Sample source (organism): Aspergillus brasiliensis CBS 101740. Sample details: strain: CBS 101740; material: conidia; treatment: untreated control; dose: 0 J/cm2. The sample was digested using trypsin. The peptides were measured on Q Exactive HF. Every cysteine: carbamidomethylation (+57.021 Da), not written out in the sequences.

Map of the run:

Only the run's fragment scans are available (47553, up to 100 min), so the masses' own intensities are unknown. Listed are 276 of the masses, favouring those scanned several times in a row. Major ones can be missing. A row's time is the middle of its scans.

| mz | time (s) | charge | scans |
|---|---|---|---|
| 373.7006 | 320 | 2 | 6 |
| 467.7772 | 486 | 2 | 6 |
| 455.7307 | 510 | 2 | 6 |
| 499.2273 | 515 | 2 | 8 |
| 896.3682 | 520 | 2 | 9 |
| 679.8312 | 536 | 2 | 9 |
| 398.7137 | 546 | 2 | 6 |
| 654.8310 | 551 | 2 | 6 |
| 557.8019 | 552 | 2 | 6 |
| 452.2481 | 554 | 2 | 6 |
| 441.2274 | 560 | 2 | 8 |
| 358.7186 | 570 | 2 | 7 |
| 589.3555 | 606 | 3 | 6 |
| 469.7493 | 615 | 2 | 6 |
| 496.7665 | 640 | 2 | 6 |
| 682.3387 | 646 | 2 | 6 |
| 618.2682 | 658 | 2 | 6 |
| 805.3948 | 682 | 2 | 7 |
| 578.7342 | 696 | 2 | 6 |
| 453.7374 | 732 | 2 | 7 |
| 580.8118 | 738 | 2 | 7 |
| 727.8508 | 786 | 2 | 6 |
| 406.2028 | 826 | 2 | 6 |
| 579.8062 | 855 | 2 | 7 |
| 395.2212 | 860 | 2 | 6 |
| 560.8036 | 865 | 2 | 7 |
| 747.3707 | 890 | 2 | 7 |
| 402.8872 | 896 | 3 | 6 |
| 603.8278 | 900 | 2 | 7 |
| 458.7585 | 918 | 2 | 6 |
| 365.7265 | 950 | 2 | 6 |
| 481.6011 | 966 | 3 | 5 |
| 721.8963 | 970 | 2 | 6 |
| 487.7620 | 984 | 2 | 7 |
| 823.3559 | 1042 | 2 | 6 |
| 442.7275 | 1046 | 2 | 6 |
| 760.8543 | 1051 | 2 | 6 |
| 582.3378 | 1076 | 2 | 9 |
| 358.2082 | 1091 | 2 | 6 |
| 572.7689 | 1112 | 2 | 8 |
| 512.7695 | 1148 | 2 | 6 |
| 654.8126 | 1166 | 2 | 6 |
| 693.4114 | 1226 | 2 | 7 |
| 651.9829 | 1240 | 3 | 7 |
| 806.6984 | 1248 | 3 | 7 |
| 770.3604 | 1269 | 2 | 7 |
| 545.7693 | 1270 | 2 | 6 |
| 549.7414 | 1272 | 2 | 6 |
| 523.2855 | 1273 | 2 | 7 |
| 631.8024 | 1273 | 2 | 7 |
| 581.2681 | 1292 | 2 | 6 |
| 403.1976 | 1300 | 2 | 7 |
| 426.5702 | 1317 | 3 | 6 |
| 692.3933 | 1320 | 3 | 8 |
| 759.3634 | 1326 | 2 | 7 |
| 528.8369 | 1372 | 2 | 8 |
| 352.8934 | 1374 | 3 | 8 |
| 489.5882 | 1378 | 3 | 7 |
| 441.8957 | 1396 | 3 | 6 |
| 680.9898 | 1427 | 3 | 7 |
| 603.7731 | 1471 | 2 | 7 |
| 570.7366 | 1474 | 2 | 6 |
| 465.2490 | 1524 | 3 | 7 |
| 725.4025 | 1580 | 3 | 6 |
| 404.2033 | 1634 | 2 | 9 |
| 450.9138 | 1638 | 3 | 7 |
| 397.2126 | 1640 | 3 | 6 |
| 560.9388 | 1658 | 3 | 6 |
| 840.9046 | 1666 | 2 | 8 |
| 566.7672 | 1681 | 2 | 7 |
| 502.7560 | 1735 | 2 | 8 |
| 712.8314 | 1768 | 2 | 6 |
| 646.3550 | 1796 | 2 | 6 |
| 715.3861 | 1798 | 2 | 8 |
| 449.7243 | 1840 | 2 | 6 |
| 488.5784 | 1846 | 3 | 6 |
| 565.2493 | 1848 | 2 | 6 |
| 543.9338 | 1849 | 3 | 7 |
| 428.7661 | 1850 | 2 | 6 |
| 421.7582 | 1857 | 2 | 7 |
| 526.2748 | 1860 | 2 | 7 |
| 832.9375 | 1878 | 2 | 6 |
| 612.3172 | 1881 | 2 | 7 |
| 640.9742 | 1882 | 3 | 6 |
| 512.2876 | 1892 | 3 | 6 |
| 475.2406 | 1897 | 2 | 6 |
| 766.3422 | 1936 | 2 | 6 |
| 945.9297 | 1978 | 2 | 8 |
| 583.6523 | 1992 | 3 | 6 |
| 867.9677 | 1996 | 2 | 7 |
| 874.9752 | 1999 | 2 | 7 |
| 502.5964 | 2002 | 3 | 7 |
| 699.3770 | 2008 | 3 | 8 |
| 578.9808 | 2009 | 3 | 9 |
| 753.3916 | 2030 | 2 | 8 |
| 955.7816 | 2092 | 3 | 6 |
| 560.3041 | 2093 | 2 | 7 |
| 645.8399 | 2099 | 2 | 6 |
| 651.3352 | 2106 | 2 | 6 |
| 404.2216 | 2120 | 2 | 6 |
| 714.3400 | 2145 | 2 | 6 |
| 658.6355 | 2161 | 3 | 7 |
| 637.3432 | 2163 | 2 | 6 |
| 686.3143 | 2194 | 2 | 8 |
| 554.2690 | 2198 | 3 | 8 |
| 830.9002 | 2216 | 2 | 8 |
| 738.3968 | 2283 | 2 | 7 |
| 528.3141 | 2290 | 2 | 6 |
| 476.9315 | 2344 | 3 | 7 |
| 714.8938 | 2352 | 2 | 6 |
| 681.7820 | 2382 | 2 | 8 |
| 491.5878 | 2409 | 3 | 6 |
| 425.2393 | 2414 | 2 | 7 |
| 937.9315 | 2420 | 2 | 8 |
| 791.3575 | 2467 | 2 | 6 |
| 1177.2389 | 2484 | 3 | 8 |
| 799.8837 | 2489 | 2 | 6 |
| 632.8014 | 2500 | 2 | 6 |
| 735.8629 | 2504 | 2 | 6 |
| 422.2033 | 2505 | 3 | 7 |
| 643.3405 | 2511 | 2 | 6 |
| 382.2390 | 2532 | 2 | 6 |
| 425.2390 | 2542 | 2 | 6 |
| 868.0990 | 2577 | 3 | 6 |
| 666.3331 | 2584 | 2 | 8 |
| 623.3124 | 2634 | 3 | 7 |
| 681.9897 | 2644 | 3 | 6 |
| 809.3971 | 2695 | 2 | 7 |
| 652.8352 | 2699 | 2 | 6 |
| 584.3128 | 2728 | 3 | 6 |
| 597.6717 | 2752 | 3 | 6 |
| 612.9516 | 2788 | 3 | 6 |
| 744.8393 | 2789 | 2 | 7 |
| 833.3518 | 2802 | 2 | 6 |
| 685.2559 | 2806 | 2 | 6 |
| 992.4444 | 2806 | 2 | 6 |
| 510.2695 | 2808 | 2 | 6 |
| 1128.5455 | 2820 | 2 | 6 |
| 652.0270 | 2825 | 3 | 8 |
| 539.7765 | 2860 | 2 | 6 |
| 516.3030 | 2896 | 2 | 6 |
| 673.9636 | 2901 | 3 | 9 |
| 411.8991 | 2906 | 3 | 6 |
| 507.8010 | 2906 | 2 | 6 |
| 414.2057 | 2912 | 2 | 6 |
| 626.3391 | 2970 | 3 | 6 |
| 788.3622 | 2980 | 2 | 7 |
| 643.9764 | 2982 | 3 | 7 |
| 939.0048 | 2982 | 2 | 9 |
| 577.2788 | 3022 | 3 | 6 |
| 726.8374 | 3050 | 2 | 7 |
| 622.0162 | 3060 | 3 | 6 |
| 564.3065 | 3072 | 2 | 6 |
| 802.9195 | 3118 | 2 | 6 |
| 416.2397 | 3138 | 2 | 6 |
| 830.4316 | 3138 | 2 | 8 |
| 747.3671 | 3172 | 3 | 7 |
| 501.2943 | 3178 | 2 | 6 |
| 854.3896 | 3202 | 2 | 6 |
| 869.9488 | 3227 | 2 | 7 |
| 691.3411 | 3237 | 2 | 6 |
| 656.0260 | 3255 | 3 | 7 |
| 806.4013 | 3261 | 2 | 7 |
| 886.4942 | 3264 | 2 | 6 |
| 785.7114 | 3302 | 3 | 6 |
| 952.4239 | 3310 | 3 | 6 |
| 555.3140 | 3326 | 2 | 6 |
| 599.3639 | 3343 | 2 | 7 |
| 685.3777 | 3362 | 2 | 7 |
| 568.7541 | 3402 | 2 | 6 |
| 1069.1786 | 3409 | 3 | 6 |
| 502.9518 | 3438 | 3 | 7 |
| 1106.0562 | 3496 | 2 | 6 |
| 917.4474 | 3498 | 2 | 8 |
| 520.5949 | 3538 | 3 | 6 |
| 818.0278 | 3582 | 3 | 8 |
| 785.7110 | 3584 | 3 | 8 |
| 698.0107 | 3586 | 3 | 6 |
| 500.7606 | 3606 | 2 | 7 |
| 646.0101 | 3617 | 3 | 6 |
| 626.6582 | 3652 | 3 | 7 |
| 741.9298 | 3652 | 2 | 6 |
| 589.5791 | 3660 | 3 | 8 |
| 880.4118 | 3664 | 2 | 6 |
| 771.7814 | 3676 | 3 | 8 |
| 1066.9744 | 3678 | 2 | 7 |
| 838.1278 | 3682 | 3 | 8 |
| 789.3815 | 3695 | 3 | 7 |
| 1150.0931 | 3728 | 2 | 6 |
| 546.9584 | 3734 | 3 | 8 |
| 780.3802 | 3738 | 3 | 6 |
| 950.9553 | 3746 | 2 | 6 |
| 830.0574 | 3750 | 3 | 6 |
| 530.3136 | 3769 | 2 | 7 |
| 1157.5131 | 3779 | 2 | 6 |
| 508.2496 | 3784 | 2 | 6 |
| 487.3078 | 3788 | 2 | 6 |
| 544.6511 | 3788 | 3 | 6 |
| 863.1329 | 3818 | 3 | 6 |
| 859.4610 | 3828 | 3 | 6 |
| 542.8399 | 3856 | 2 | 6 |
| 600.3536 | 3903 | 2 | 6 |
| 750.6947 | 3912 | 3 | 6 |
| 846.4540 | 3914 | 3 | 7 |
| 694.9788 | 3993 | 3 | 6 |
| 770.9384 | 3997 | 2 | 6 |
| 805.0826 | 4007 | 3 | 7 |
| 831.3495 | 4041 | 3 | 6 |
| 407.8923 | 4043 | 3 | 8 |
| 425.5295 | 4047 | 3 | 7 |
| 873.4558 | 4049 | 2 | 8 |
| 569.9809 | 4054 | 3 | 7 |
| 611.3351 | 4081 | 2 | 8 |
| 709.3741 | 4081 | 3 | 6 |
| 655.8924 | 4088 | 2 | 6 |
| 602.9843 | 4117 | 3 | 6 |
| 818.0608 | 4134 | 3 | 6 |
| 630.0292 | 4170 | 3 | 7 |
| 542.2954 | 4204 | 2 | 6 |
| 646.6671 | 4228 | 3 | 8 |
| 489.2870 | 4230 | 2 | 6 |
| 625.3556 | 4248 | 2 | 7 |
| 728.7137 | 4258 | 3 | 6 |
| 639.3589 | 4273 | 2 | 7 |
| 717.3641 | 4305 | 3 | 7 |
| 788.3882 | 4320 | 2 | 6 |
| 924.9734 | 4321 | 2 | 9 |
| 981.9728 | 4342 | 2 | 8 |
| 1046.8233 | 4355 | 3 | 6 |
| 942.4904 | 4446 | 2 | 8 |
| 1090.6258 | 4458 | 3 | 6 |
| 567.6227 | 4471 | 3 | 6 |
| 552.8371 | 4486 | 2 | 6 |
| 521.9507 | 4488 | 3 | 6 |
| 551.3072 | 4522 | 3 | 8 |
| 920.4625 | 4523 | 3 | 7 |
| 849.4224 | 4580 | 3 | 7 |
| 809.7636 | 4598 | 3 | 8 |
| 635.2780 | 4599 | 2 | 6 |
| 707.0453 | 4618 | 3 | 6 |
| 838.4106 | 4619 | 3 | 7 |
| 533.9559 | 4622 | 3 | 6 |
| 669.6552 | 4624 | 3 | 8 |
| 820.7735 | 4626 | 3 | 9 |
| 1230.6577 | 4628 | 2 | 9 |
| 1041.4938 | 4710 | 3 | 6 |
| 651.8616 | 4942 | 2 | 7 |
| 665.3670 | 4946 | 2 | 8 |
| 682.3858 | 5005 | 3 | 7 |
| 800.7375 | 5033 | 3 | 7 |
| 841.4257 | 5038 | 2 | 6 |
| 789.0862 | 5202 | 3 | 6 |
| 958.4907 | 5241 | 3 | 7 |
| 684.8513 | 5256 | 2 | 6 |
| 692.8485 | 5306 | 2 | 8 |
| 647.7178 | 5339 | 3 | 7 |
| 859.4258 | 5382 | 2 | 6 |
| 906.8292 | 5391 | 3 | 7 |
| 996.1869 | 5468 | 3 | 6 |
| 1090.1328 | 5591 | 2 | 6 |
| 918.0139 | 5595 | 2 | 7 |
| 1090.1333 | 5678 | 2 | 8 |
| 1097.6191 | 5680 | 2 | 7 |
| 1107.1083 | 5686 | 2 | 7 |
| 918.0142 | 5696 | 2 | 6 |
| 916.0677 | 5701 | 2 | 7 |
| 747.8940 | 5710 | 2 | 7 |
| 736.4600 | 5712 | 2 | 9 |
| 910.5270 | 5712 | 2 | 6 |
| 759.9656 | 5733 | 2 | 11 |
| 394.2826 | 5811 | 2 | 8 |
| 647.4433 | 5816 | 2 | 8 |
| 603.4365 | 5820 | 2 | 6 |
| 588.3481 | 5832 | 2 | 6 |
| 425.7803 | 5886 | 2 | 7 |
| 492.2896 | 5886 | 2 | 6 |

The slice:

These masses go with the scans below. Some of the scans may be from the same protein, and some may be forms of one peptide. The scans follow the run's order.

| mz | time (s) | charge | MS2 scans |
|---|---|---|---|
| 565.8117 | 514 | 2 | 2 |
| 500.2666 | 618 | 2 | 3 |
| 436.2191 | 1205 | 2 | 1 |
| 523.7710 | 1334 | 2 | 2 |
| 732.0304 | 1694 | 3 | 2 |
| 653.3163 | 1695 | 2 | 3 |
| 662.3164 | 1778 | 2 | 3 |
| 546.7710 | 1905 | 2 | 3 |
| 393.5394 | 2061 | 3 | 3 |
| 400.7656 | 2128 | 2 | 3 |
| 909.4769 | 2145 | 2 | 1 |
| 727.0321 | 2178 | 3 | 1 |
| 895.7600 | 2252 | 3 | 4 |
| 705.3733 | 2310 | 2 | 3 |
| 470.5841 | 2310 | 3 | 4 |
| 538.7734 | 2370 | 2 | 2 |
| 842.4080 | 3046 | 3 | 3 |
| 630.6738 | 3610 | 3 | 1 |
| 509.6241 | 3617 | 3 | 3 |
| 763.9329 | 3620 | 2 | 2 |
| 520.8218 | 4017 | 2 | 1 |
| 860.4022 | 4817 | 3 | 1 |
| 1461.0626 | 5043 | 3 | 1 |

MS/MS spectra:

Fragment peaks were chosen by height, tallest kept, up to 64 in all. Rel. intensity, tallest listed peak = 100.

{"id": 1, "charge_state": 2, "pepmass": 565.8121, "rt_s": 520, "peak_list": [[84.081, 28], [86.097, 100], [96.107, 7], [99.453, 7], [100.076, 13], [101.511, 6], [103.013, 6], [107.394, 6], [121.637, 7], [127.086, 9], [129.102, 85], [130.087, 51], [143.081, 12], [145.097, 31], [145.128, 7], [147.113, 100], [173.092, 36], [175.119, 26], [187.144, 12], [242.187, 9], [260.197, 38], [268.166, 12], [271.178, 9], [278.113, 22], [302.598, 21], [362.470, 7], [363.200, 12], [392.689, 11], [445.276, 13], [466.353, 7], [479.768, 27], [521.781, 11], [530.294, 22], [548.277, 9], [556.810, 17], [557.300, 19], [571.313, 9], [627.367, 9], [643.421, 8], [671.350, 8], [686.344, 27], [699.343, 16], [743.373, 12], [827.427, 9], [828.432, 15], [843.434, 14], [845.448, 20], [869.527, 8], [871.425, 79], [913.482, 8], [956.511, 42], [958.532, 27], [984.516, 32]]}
Interpreted peaks:
86.097,imm L/I
147.113,y1
129.102,y1-H2O
871.425,b8
130.087,y1-NH3
956.511,a9
260.197,y2
173.092,b2
984.516,b9
145.097,a2
84.081,imm K-NH3
958.532,y8
686.344,b6
479.768,y8++
530.294,y9++
845.448,y7
557.300,p-NH3++
556.810,p-H2O++
843.434,a8
445.276,y4
268.166,b3-H2O
743.373,b7
521.781,y9-NH3++
571.313,b5
242.187,y2-H2O
ID: ATIERDGQLK
Assignment confidence: very strong
Lower-ranked matches: -
Source protein: Aconitate hydratase, mitochondrial (ASPBRDRAFT_40905, A0A1L9UNG2)

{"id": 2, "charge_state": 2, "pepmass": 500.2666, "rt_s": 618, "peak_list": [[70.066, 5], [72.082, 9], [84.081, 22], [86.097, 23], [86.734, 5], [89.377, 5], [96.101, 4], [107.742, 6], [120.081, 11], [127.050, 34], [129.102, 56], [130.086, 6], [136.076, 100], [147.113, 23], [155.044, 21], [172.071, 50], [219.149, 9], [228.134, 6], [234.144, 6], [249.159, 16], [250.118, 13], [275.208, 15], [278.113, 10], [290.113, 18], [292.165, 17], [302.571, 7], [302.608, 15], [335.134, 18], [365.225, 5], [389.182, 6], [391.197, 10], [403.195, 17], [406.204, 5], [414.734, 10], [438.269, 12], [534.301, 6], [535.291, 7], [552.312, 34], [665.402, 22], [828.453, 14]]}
Interpreted peaks:
136.076,imm Y
129.102,y1-H2O
172.071,b2
552.312,y4
86.097,imm L/I
147.113,y1
84.081,imm K-NH3
665.402,y5
155.044,b2-NH3
335.134,b3
292.165,int(YK)
275.208,y2
828.453,y6
250.118,int(NY-CO)
438.269,y3
391.197,int(NYI)
414.734,y6++
278.113,int(NY)
535.291,y4-NH3
130.086,y1-NH3
534.301,y4-H2O
228.134,int(IN)
ID: GNYINYKK
Assignment confidence: very strong
Lower-ranked matches: -
Source protein: Aconitate hydratase, mitochondrial (ASPBRDRAFT_40905, A0A1L9UNG2)

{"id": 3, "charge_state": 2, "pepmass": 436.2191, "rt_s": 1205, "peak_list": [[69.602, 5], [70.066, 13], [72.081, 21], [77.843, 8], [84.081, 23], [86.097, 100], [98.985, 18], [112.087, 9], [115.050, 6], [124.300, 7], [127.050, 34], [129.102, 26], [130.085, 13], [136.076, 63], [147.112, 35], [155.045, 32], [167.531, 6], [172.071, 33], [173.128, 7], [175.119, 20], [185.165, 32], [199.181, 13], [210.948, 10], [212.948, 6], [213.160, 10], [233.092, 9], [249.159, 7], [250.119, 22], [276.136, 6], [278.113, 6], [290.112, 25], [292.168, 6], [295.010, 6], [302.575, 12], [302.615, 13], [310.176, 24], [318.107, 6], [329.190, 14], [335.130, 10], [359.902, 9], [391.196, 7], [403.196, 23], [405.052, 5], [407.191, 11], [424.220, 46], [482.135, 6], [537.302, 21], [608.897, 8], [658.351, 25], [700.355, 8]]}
Against scan 2, the neutral mass is about 128.09 Da lighter. Shared peaks include that scan's b2, b3 and y1. Shifted by that mass: that scan's y3 to 310.176 (y2 here), y4 to 424.220 (y3 here), y5 to 537.302 (y4 here), y6 to 700.355 (y5 here).
Interpreted peaks:
86.097,imm L/I
136.076,imm Y
424.220,y3
147.112,y1
172.071,b2
155.045,b2-NH3
129.102,y1-H2O
310.176,y2
84.081,imm K-NH3
250.119,int(NY-CO)
537.302,y4
130.085,y1-NH3
407.191,y3-NH3
335.130,b3
700.355,y5
391.196,int(NYI)
318.107,b3-NH3
278.113,int(NY)
ID: GNYINYK
Assignment confidence: very strong
Lower-ranked matches: -
Source protein: Aconitate hydratase, mitochondrial (ASPBRDRAFT_40905, A0A1L9UNG2)

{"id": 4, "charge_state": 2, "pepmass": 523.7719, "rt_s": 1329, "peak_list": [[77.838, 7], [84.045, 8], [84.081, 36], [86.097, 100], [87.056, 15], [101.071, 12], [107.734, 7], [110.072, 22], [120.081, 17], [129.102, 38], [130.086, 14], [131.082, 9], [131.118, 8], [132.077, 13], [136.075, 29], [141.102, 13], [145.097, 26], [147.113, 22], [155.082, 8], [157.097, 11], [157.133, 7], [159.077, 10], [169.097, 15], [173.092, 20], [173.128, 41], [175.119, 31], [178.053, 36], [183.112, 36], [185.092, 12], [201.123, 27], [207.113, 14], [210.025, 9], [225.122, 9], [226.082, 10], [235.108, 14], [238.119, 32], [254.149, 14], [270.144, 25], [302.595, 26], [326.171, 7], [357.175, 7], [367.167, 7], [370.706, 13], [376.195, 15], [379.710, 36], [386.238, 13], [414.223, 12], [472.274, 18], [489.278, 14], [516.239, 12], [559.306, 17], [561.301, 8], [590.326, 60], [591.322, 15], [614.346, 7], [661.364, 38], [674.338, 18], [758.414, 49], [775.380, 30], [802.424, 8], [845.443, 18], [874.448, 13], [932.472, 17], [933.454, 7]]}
Interpreted peaks:
86.097,imm L/I
129.102,y1-H2O
84.081,imm K-NH3
775.380,y7
145.097,a2
147.113,y1
173.092,b2
674.338,y6
472.274,y4
559.306,y5
130.086,y1-NH3
254.149,b3-H2O
874.448,y8
155.082,b2-H2O
326.171,int(PLD)
ID: ATVTDSPLDK
Assignment confidence: very strong
Lower-ranked matches: -
Source protein: Aconitate hydratase, mitochondrial (ASPBRDRAFT_40905, A0A1L9UNG2)
Another precursor seems to contribute: LSSPATLNSR (2+, m/z 523.29): y1 175.119, b2 201.123, y3 376.195, y4 489.278, y5 590.326, y6 661.364, y7 758.414, y8 845.443, y9 932.472

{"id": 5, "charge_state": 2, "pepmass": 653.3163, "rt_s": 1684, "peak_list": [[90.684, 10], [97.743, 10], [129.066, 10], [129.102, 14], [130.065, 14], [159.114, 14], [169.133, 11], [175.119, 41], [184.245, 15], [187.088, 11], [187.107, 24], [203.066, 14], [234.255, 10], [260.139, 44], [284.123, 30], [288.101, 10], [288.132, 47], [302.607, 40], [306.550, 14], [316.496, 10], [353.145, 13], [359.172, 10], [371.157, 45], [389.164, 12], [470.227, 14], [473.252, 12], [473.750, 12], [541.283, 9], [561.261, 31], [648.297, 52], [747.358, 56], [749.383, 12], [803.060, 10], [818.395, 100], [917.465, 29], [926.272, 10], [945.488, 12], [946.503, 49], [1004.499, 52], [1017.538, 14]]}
Interpreted peaks:
818.395,y8
747.358,y7
648.297,y6
1004.499,y10
371.157,b4-H2O
175.119,y1
561.261,y5
284.123,b3-H2O
917.465,y9
187.107,int(SV)
203.066,b2
470.227,b5-H2O
159.114,int(SV-CO)
389.164,b4
359.172,y3-H2O
ID: DSVSVAVSPSSDR
Assignment confidence: very strong
Lower-ranked matches: -
Source protein: Aconitate hydratase, mitochondrial (ASPBRDRAFT_40905, A0A1L9UNG2)

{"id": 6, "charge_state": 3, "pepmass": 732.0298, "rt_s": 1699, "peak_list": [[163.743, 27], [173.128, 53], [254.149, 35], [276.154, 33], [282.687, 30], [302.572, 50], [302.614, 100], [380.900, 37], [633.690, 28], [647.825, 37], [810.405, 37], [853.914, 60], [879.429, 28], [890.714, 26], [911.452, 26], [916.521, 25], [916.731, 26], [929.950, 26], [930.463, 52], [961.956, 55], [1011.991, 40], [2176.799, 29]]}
Interpreted peaks:
853.914,y14++
961.956,y16++
810.405,y13++
647.825,y10++
254.149,b3-H2O
276.154,y2
ID: ATVTDSPLDKKVEM[Oxidation]CNLEK
Assignment confidence: strong
Lower-ranked matches: -
Source protein: Aconitate hydratase, mitochondrial (ASPBRDRAFT_40905, A0A1L9UNG2)

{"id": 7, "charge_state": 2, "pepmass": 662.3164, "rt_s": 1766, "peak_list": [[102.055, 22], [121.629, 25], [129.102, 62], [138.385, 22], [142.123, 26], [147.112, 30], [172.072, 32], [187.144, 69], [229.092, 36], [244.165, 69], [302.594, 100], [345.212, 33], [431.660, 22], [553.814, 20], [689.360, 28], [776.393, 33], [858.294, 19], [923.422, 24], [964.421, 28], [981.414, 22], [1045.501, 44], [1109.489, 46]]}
Interpreted peaks:
187.144,a2
244.165,y2
129.102,y1-H2O
1109.489,y10
776.393,y7
345.212,y3
147.112,y1
689.360,y6
923.422,y8
102.055,imm E
ID: LTGEM[Oxidation]SGWTTPK
Assignment confidence: very strong
Lower-ranked matches: -
Source protein: Aconitate hydratase, mitochondrial (ASPBRDRAFT_40905, A0A1L9UNG2)

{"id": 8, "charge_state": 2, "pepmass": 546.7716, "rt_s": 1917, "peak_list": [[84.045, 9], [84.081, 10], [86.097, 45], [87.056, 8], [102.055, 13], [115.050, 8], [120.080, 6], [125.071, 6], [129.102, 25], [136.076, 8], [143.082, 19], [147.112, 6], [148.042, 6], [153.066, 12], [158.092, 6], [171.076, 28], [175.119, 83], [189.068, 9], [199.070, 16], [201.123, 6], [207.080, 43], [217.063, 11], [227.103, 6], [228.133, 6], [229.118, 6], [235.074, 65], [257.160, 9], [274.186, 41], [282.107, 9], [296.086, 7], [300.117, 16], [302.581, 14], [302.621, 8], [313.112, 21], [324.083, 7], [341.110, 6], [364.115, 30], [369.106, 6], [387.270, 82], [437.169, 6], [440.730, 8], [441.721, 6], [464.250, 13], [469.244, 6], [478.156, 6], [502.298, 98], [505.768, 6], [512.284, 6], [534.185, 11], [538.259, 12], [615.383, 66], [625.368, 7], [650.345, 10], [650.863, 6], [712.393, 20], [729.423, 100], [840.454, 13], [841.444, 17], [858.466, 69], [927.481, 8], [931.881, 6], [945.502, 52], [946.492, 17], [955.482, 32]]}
Interpreted peaks:
729.423,y6
502.298,y4
175.119,y1
387.270,y3
858.466,y7
615.383,y5
235.074,b2
945.502,y8
86.097,imm L/I
207.080,a2
274.186,y2
364.115,b3
171.076,b2-CH4SO
712.393,y6-NH3
841.444,y7-NH3
300.117,b3-CH4SO
102.055,imm E
840.454,y7-H2O
464.250,y8-H2O++
538.259,p-NH3++
217.063,b2-H2O
257.160,y2-NH3
84.045,imm E-H2O
87.056,imm N
927.481,y8-H2O
228.133,int(NL)
229.118,int(LD)
201.123,int(LD-CO)
158.092,y1-NH3
478.156,b4
ID: M[Oxidation]SENLDIVR
Assignment confidence: very strong
Lower-ranked matches: -
Source protein: Aconitate hydratase, mitochondrial (ASPBRDRAFT_40905, A0A1L9UNG2)

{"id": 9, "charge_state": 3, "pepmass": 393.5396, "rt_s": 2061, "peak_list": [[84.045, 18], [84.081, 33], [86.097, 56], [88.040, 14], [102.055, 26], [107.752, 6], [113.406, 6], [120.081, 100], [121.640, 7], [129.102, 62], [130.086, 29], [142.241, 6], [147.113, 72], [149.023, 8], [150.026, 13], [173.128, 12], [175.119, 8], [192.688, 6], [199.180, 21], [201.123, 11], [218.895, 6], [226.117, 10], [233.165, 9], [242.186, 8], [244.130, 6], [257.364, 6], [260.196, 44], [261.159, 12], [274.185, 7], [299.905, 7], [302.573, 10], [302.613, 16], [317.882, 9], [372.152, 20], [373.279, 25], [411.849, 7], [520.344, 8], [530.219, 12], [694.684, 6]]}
Interpreted peaks:
120.081,imm F
147.113,y1
129.102,y1-H2O
86.097,imm L/I
260.196,y2
84.081,imm K-NH3
130.086,y1-NH3
102.055,imm E
373.279,y3
84.045,imm E-H2O
88.040,a1
261.159,int(FL)
530.219,b5
226.117,b2-H2O
233.165,int(FL-CO)
242.186,y2-H2O
520.344,y4
244.130,b2
ID: DKDGNEFLLK
Assignment confidence: very strong
Lower-ranked matches: -
Source protein: Aconitate hydratase, mitochondrial (ASPBRDRAFT_40905, A0A1L9UNG2)

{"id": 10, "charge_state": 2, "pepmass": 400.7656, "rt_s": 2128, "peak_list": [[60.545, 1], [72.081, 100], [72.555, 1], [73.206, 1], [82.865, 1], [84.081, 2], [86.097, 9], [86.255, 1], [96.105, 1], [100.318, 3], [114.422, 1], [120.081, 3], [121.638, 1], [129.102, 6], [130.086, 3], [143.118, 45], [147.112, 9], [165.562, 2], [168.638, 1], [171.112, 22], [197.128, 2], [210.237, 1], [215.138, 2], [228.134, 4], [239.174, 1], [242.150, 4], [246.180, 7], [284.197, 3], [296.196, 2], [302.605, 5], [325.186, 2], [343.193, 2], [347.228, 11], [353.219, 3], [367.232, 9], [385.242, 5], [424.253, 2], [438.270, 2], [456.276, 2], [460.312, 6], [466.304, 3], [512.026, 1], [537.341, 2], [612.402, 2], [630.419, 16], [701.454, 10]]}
Interpreted peaks:
72.081,imm V
143.118,a2
171.112,b2
630.419,y6
347.228,y3
701.454,y7
147.112,y1
86.097,imm L/I
246.180,y2
460.312,y4
129.102,y1-H2O
385.242,int(GLLT)
242.150,int(AGL)
228.134,b3
284.197,int(GLL)
130.086,y1-NH3
84.081,imm K-NH3
537.341,b6-H2O
197.128,int(LT-H2O)
215.138,int(LT)
612.402,y6-H2O
ID: VAGLLTVK
Assignment confidence: very strong
Lower-ranked matches: -
Source protein: Aconitate hydratase, mitochondrial (ASPBRDRAFT_40905, A0A1L9UNG2)

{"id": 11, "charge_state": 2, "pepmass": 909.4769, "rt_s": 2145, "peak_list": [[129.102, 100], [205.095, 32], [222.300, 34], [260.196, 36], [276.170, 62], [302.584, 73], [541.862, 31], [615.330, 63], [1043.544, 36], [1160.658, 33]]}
Interpreted peaks:
129.102,y1-H2O
615.330,y5
276.170,b2
1043.544,y8
260.196,y2
ID: FKEAVEANKWPEELK
Assignment confidence: strong
Lower-ranked matches: -
Source protein: Aconitate hydratase, mitochondrial (ASPBRDRAFT_40905, A0A1L9UNG2)

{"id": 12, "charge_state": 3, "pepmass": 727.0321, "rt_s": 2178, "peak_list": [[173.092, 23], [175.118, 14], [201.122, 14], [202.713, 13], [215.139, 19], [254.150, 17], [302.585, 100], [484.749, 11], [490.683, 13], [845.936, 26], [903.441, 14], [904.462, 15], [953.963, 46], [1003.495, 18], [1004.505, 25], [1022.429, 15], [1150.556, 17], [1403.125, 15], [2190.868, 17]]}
Interpreted peaks:
953.963,y16++
845.936,y14++
173.092,b2
1003.495,y17++
254.150,b3-H2O
1150.556,y9
903.441,y15++
ID: ATVTDSPLDKKVEMCNLEK selected as M+1
Assignment confidence: strong
Lower-ranked matches: -
Source protein: Aconitate hydratase, mitochondrial (ASPBRDRAFT_40905, A0A1L9UNG2)

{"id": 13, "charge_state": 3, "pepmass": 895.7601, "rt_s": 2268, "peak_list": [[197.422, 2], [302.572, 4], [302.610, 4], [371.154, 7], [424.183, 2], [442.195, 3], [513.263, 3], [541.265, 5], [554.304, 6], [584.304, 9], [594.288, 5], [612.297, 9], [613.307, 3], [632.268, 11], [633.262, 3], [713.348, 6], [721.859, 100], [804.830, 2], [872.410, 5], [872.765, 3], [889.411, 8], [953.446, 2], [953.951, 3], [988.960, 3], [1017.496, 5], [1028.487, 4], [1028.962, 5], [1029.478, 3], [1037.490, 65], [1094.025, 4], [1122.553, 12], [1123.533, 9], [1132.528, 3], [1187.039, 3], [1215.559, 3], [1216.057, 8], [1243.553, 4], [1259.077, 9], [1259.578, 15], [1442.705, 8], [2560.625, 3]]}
Interpreted peaks:
721.859,y13++
1037.490,y19++
1259.578,y24++ isotope
1122.553,y21++
632.268,int(PAQGYD)
584.304,a7
612.297,b7
1259.077,y24++
889.411,y16++
1442.705,y13
1216.057,y23++ isotope
371.154,int(PSGE)
554.304,y5
713.348,y13-NH3++
1017.496,y9
594.288,b7-H2O
1028.962,y19-NH3++
1094.025,y20++
1243.553,b13
1028.487,y19-H2O++
442.195,b5
953.951,y17++ isotope
1215.559,y23++
988.960,y18++
1132.528,y10
424.183,b5-H2O
953.446,y17++
ID: APSGEGLPAQGYDPGRDTYQAPPANR
Assignment confidence: strong
Lower-ranked matches: -
Source protein: Aconitate hydratase, mitochondrial (ASPBRDRAFT_40905, A0A1L9UNG2)

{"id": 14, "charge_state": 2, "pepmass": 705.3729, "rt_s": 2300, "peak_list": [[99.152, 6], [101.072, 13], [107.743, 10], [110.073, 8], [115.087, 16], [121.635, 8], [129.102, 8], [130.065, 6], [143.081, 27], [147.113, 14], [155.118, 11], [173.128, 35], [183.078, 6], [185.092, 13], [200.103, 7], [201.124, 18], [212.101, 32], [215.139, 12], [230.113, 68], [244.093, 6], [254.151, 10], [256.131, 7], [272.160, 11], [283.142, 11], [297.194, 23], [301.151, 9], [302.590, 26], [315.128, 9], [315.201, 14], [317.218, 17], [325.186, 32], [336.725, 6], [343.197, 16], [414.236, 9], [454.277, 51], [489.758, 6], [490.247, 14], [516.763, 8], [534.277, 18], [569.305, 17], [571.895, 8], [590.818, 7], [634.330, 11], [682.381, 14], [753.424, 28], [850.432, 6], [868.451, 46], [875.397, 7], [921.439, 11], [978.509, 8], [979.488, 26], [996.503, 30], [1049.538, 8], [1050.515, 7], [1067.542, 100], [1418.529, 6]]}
Interpreted peaks:
1067.542,y10
230.113,b3
454.277,y4
868.451,y8
173.128,int(SI-CO)
325.186,b4-H2O
212.101,b3-H2O
996.503,y9
753.424,y7
143.081,b2
979.488,y9-NH3
201.124,int(SI)
534.277,y10++
317.218,y3
569.305,y5
115.087,a2
343.197,b4
147.113,y1
682.381,y6
315.201,a4
490.247,y9-NH3++
101.072,imm Q
634.330,y12++
272.160,int(ASI)
254.151,int(ASI-H2O)
315.128,int(AQD)
414.236,b5
129.102,y1-H2O
110.073,imm H
978.509,y9-H2O
1049.538,y10-H2O
590.818,y11++
200.103,int(AQ)
1050.515,y10-NH3
850.432,y8-H2O
244.093,int(QD)
489.758,y9-H2O++
ID: AASIAQDALDHGLK
Assignment confidence: very strong
Lower-ranked matches: -
Source protein: Aconitate hydratase, mitochondrial (ASPBRDRAFT_40905, A0A1L9UNG2)

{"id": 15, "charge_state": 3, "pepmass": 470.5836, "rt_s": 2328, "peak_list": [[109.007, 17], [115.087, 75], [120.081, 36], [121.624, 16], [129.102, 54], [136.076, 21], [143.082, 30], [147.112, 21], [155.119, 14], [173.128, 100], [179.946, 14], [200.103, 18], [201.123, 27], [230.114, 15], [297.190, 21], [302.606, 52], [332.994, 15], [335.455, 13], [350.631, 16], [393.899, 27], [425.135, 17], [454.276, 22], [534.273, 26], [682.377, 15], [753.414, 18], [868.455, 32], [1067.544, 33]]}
The same neutral mass as scan 14, at another charge and at about the same time. The peaks in common include that scan's b3, y1, y4, y6, y7, y8, y10 and y10++.
Interpreted peaks:
115.087,a2
129.102,y1-H2O
1067.544,y10
868.455,y8
143.082,b2
534.273,y10++
454.276,y4
147.112,y1
753.414,y7
682.377,y6
230.114,b3
ID: AASIAQDALDHGLK
Assignment confidence: very strong
Lower-ranked matches: -
Source protein: Aconitate hydratase, mitochondrial (ASPBRDRAFT_40905, A0A1L9UNG2)

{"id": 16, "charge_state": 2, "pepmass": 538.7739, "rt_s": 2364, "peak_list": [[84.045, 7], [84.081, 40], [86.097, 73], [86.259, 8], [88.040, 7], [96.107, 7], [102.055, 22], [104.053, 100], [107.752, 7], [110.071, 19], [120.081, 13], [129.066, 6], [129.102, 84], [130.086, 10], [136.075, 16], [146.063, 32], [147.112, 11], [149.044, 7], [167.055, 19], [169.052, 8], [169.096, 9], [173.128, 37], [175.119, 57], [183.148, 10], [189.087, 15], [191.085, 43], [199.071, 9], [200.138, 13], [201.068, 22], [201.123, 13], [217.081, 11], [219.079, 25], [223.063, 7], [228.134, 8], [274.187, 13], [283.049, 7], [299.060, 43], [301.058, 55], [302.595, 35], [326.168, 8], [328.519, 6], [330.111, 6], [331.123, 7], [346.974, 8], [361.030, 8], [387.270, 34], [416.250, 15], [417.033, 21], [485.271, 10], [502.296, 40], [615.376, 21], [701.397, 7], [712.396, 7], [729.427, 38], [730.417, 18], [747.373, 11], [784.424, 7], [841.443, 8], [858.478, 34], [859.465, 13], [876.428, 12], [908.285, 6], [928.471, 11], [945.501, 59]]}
Compared with scan 8, the neutral mass is about 16.00 Da lighter. The peaks in common include scan 8's y1, y2, y3, y4, y5, y6, y7 and y8. Moved by the same mass: that scan's b2 to 219.079.
Interpreted peaks:
104.053,imm M
86.097,imm L/I
945.501,y8
175.119,y1
191.085,a2
502.296,y4
729.427,y6
858.478,y7
387.270,y3
219.079,b2
102.055,imm E
201.068,b2-H2O
615.376,y5
189.087,int(SE-CO)
274.187,y2
200.138,int(NL-CO)
928.471,y8-NH3
217.081,int(SE)
485.271,y4-NH3
199.071,int(SE-H2O)
841.443,y7-NH3
228.134,int(NL)
88.040,imm D
331.123,int(SEN)
84.045,imm E-H2O
712.396,y6-NH3
330.111,b3-H2O
ID: MSENLDIVR
Assignment confidence: very strong
Lower-ranked matches: -
Source protein: Aconitate hydratase, mitochondrial (ASPBRDRAFT_40905, A0A1L9UNG2)

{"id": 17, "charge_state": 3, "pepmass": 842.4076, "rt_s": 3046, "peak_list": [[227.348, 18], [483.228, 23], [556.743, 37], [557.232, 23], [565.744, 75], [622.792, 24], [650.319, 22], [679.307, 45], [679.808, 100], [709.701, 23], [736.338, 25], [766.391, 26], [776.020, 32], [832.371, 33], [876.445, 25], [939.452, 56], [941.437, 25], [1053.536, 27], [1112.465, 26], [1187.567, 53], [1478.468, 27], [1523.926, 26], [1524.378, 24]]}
Interpreted peaks:
1187.567,y12
556.743,b10++
832.371,y8
1112.465,b10
483.228,b9++
650.319,b6
ID: GHLDNISNNM[Oxidation]LIGAINAENGEANK
Assignment confidence: weak
Lower-ranked matches: -
Source protein: Aconitate hydratase, mitochondrial (ASPBRDRAFT_40905, A0A1L9UNG2), if the peptide is right

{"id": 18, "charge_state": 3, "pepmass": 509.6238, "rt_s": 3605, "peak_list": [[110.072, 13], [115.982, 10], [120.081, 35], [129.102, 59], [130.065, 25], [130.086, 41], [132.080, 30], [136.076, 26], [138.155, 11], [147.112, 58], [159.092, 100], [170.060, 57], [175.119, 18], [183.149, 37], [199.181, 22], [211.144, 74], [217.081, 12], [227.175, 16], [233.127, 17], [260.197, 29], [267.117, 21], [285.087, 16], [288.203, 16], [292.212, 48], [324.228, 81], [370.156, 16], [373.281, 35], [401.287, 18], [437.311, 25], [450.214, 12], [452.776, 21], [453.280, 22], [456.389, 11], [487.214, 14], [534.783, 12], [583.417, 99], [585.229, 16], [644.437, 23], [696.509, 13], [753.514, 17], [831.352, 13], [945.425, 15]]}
Interpreted peaks:
159.092,imm W
583.417,y5
324.228,int(IPI)
129.102,y1-H2O
147.112,y1
292.212,y5++
130.086,y1-NH3
373.281,y3
260.197,y2
437.311,int(IPIL)
753.514,y7
585.229,b5-NH3
696.509,y6
831.352,b8
ID: WDGKDATGIPILIK
Assignment confidence: strong
Lower-ranked matches: -
Source protein: Aconitate hydratase, mitochondrial (ASPBRDRAFT_40905, A0A1L9UNG2)

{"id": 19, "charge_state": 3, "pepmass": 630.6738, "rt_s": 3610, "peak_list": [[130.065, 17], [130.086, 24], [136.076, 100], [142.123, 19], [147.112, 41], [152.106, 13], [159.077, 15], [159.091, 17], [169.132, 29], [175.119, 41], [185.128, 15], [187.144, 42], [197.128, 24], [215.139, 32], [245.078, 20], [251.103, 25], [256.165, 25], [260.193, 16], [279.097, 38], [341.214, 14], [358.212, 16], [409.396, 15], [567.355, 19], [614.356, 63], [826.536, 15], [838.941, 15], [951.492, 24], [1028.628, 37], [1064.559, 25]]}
Interpreted peaks:
187.144,y3++
147.112,y1
1028.628,y9
215.139,b2
130.086,y1-NH3
197.128,b2-H2O
159.091,imm W
260.193,y2
826.536,y7
ID: LTGEMSGWTTPKDIILK
Assignment confidence: strong
Lower-ranked matches: -
Source protein: Aconitate hydratase, mitochondrial (ASPBRDRAFT_40905, A0A1L9UNG2)

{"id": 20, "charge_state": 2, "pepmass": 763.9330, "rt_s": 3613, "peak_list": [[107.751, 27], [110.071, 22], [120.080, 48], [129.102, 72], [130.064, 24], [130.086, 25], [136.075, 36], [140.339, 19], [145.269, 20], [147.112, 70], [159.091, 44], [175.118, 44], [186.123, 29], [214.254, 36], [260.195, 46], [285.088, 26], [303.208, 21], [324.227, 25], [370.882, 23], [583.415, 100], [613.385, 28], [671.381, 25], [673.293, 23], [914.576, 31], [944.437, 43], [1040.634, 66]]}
The same neutral mass as scan 18, in a different charge state and at about the same time. Shared peaks include that scan's y1, y2 and y5.
Interpreted peaks:
583.415,y5
129.102,y1-H2O
147.112,y1
1040.634,y10
260.195,y2
159.091,imm W
944.437,b9
186.123,int(GK)
613.385,y12++
130.086,y1-NH3
324.227,int(IPI)
673.293,b6
ID: WDGKDATGIPILIK
Assignment confidence: strong
Lower-ranked matches: -
Source protein: Aconitate hydratase, mitochondrial (ASPBRDRAFT_40905, A0A1L9UNG2)

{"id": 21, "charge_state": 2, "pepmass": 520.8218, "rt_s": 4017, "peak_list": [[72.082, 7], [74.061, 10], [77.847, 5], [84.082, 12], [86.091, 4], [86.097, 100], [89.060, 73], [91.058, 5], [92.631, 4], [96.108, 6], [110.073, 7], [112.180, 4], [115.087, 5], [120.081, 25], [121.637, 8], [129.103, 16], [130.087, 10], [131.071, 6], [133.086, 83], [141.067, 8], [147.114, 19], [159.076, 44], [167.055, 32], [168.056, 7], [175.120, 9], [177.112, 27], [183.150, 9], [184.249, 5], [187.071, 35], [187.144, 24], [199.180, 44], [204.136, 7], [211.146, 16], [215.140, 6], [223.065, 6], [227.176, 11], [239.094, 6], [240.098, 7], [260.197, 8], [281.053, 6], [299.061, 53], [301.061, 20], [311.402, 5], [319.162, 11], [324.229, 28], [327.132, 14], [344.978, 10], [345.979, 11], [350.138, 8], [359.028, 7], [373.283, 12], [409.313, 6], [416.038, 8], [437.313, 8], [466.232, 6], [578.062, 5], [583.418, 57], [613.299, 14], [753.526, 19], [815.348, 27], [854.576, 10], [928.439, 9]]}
Compared with scan 18, the neutral mass is about 486.22 Da lighter. Recurring here: that scan's y1, y2, y3, y5 and y7.
Interpreted peaks:
86.097,imm L/I
583.418,y5
159.076,a2
187.071,b2
324.229,int(IPI)
147.114,y1
753.526,y7
129.103,y1-H2O
327.132,b4-H2O
373.283,y3
84.082,imm K-NH3
74.061,imm T
854.576,y8
130.087,y1-NH3
260.197,y2
437.313,int(IPIL)
ID: DATGIPILIK
Assignment confidence: very strong
Lower-ranked matches: -
Source protein: Aconitate hydratase, mitochondrial (ASPBRDRAFT_40905, A0A1L9UNG2)

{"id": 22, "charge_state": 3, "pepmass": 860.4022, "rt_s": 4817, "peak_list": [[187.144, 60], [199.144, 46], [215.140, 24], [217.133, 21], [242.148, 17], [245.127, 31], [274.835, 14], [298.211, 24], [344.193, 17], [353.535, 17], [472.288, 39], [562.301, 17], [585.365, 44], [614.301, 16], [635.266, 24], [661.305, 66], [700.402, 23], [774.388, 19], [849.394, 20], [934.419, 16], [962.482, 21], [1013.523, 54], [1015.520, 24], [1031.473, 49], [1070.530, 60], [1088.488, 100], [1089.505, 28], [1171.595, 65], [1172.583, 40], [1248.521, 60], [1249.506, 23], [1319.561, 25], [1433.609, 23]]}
Interpreted peaks:
1088.488,y9
661.305,y5
1248.521,y10
187.144,a2
1031.473,y8
1319.561,y11
215.140,b2
298.211,int(ILA)
1433.609,y12
962.482,b9
849.394,b8
774.388,y6
934.419,y7
ID: TLEEYGGVILANACGPCIGQWDR
Assignment confidence: very strong
Lower-ranked matches: -
Source protein: Aconitate hydratase, mitochondrial (ASPBRDRAFT_40905, A0A1L9UNG2)

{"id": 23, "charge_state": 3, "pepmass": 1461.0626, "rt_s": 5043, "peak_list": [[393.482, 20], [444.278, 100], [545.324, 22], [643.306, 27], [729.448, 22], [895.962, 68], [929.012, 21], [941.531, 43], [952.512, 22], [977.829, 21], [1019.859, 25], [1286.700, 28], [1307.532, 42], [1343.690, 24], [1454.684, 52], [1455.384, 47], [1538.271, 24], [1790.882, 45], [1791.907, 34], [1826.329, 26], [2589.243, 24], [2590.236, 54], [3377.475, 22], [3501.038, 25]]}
Interpreted peaks:
444.278,y4
895.962,y17++
2590.236,b22 isotope
941.531,y9
1307.532,b11
1286.700,y12
643.306,b5
2589.243,b22
545.324,y5
729.448,y7
ID: ELREDEGAEYDQLIEINLSELEPHVNGPFTPDLATPISK selected as M+2
Assignment confidence: weak
Lower-ranked matches: ELREDEGAEYDQLIEINLSELEPHVN[Deamidated]GPFTPDLATPISK selected as M+1 (very weak)
The extra dalton could be deamidation or an isotope peak.
Source protein: Aconitate hydratase, mitochondrial (ASPBRDRAFT_40905, A0A1L9UNG2), if the peptide is right

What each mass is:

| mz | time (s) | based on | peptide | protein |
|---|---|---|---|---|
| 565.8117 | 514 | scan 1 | ATIERDGQLK | Aconitate hydratase, mitochondrial (A0A1L9UNG2) |
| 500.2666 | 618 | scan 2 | GNYINYKK | Aconitate hydratase, mitochondrial (A0A1L9UNG2) |
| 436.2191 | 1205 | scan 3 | GNYINYK | Aconitate hydratase, mitochondrial (A0A1L9UNG2) |
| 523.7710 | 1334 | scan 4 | ATVTDSPLDK | Aconitate hydratase, mitochondrial (A0A1L9UNG2) |
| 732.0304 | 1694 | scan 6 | ATVTDSPLDKKVEM[Oxidation]CNLEK | Aconitate hydratase, mitochondrial (A0A1L9UNG2) |
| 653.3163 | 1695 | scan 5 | DSVSVAVSPSSDR | Aconitate hydratase, mitochondrial (A0A1L9UNG2) |
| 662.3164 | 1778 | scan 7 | LTGEM[Oxidation]SGWTTPK | Aconitate hydratase, mitochondrial (A0A1L9UNG2) |
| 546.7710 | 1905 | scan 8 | M[Oxidation]SENLDIVR | Aconitate hydratase, mitochondrial (A0A1L9UNG2) |
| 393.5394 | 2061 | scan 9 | DKDGNEFLLK | Aconitate hydratase, mitochondrial (A0A1L9UNG2) |
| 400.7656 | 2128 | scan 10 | VAGLLTVK | Aconitate hydratase, mitochondrial (A0A1L9UNG2) |
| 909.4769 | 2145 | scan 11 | FKEAVEANKWPEELK | Aconitate hydratase, mitochondrial (A0A1L9UNG2) |
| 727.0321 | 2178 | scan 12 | ATVTDSPLDKKVEMCNLEK selected as M+1 | Aconitate hydratase, mitochondrial (A0A1L9UNG2) |
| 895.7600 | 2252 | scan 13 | APSGEGLPAQGYDPGRDTYQAPPANR | Aconitate hydratase, mitochondrial (A0A1L9UNG2) |
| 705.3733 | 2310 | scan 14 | AASIAQDALDHGLK | Aconitate hydratase, mitochondrial (A0A1L9UNG2) |
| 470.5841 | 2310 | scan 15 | AASIAQDALDHGLK | Aconitate hydratase, mitochondrial (A0A1L9UNG2) |
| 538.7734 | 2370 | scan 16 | MSENLDIVR | Aconitate hydratase, mitochondrial (A0A1L9UNG2) |
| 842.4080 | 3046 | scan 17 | GHLDNISNNM[Oxidation]LIGAINAENGEANK (uncertain) | Aconitate hydratase, mitochondrial (A0A1L9UNG2), if the peptide is right |
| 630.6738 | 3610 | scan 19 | LTGEMSGWTTPKDIILK | Aconitate hydratase, mitochondrial (A0A1L9UNG2) |
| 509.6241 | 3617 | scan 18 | WDGKDATGIPILIK | Aconitate hydratase, mitochondrial (A0A1L9UNG2) |
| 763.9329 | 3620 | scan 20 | WDGKDATGIPILIK | Aconitate hydratase, mitochondrial (A0A1L9UNG2) |
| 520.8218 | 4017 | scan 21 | DATGIPILIK | Aconitate hydratase, mitochondrial (A0A1L9UNG2) |
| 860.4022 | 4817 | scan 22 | TLEEYGGVILANACGPCIGQWDR | Aconitate hydratase, mitochondrial (A0A1L9UNG2) |
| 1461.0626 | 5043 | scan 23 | ELREDEGAEYDQLIEINLSELEPHVNGPFTPDLATPISK selected as M+2 (only a guess) | Aconitate hydratase, mitochondrial (A0A1L9UNG2), if the peptide is right |

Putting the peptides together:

- Scans 1, 2, 3, 4, 5, 6, 7, 8, 9, 10, 11, 12, 13, 14, 15, 16, 18, 19, 20, 21 and 22: 17 peptides of Aconitate hydratase, mitochondrial (ASPBRDRAFT_40905, A0A1L9UNG2). These scans cover residues 2-37, 215-239, 345-359, 377-390, 406-438, 497-545 and 555-568 of its 760 residues. Scans 17 and 23 may belong here too.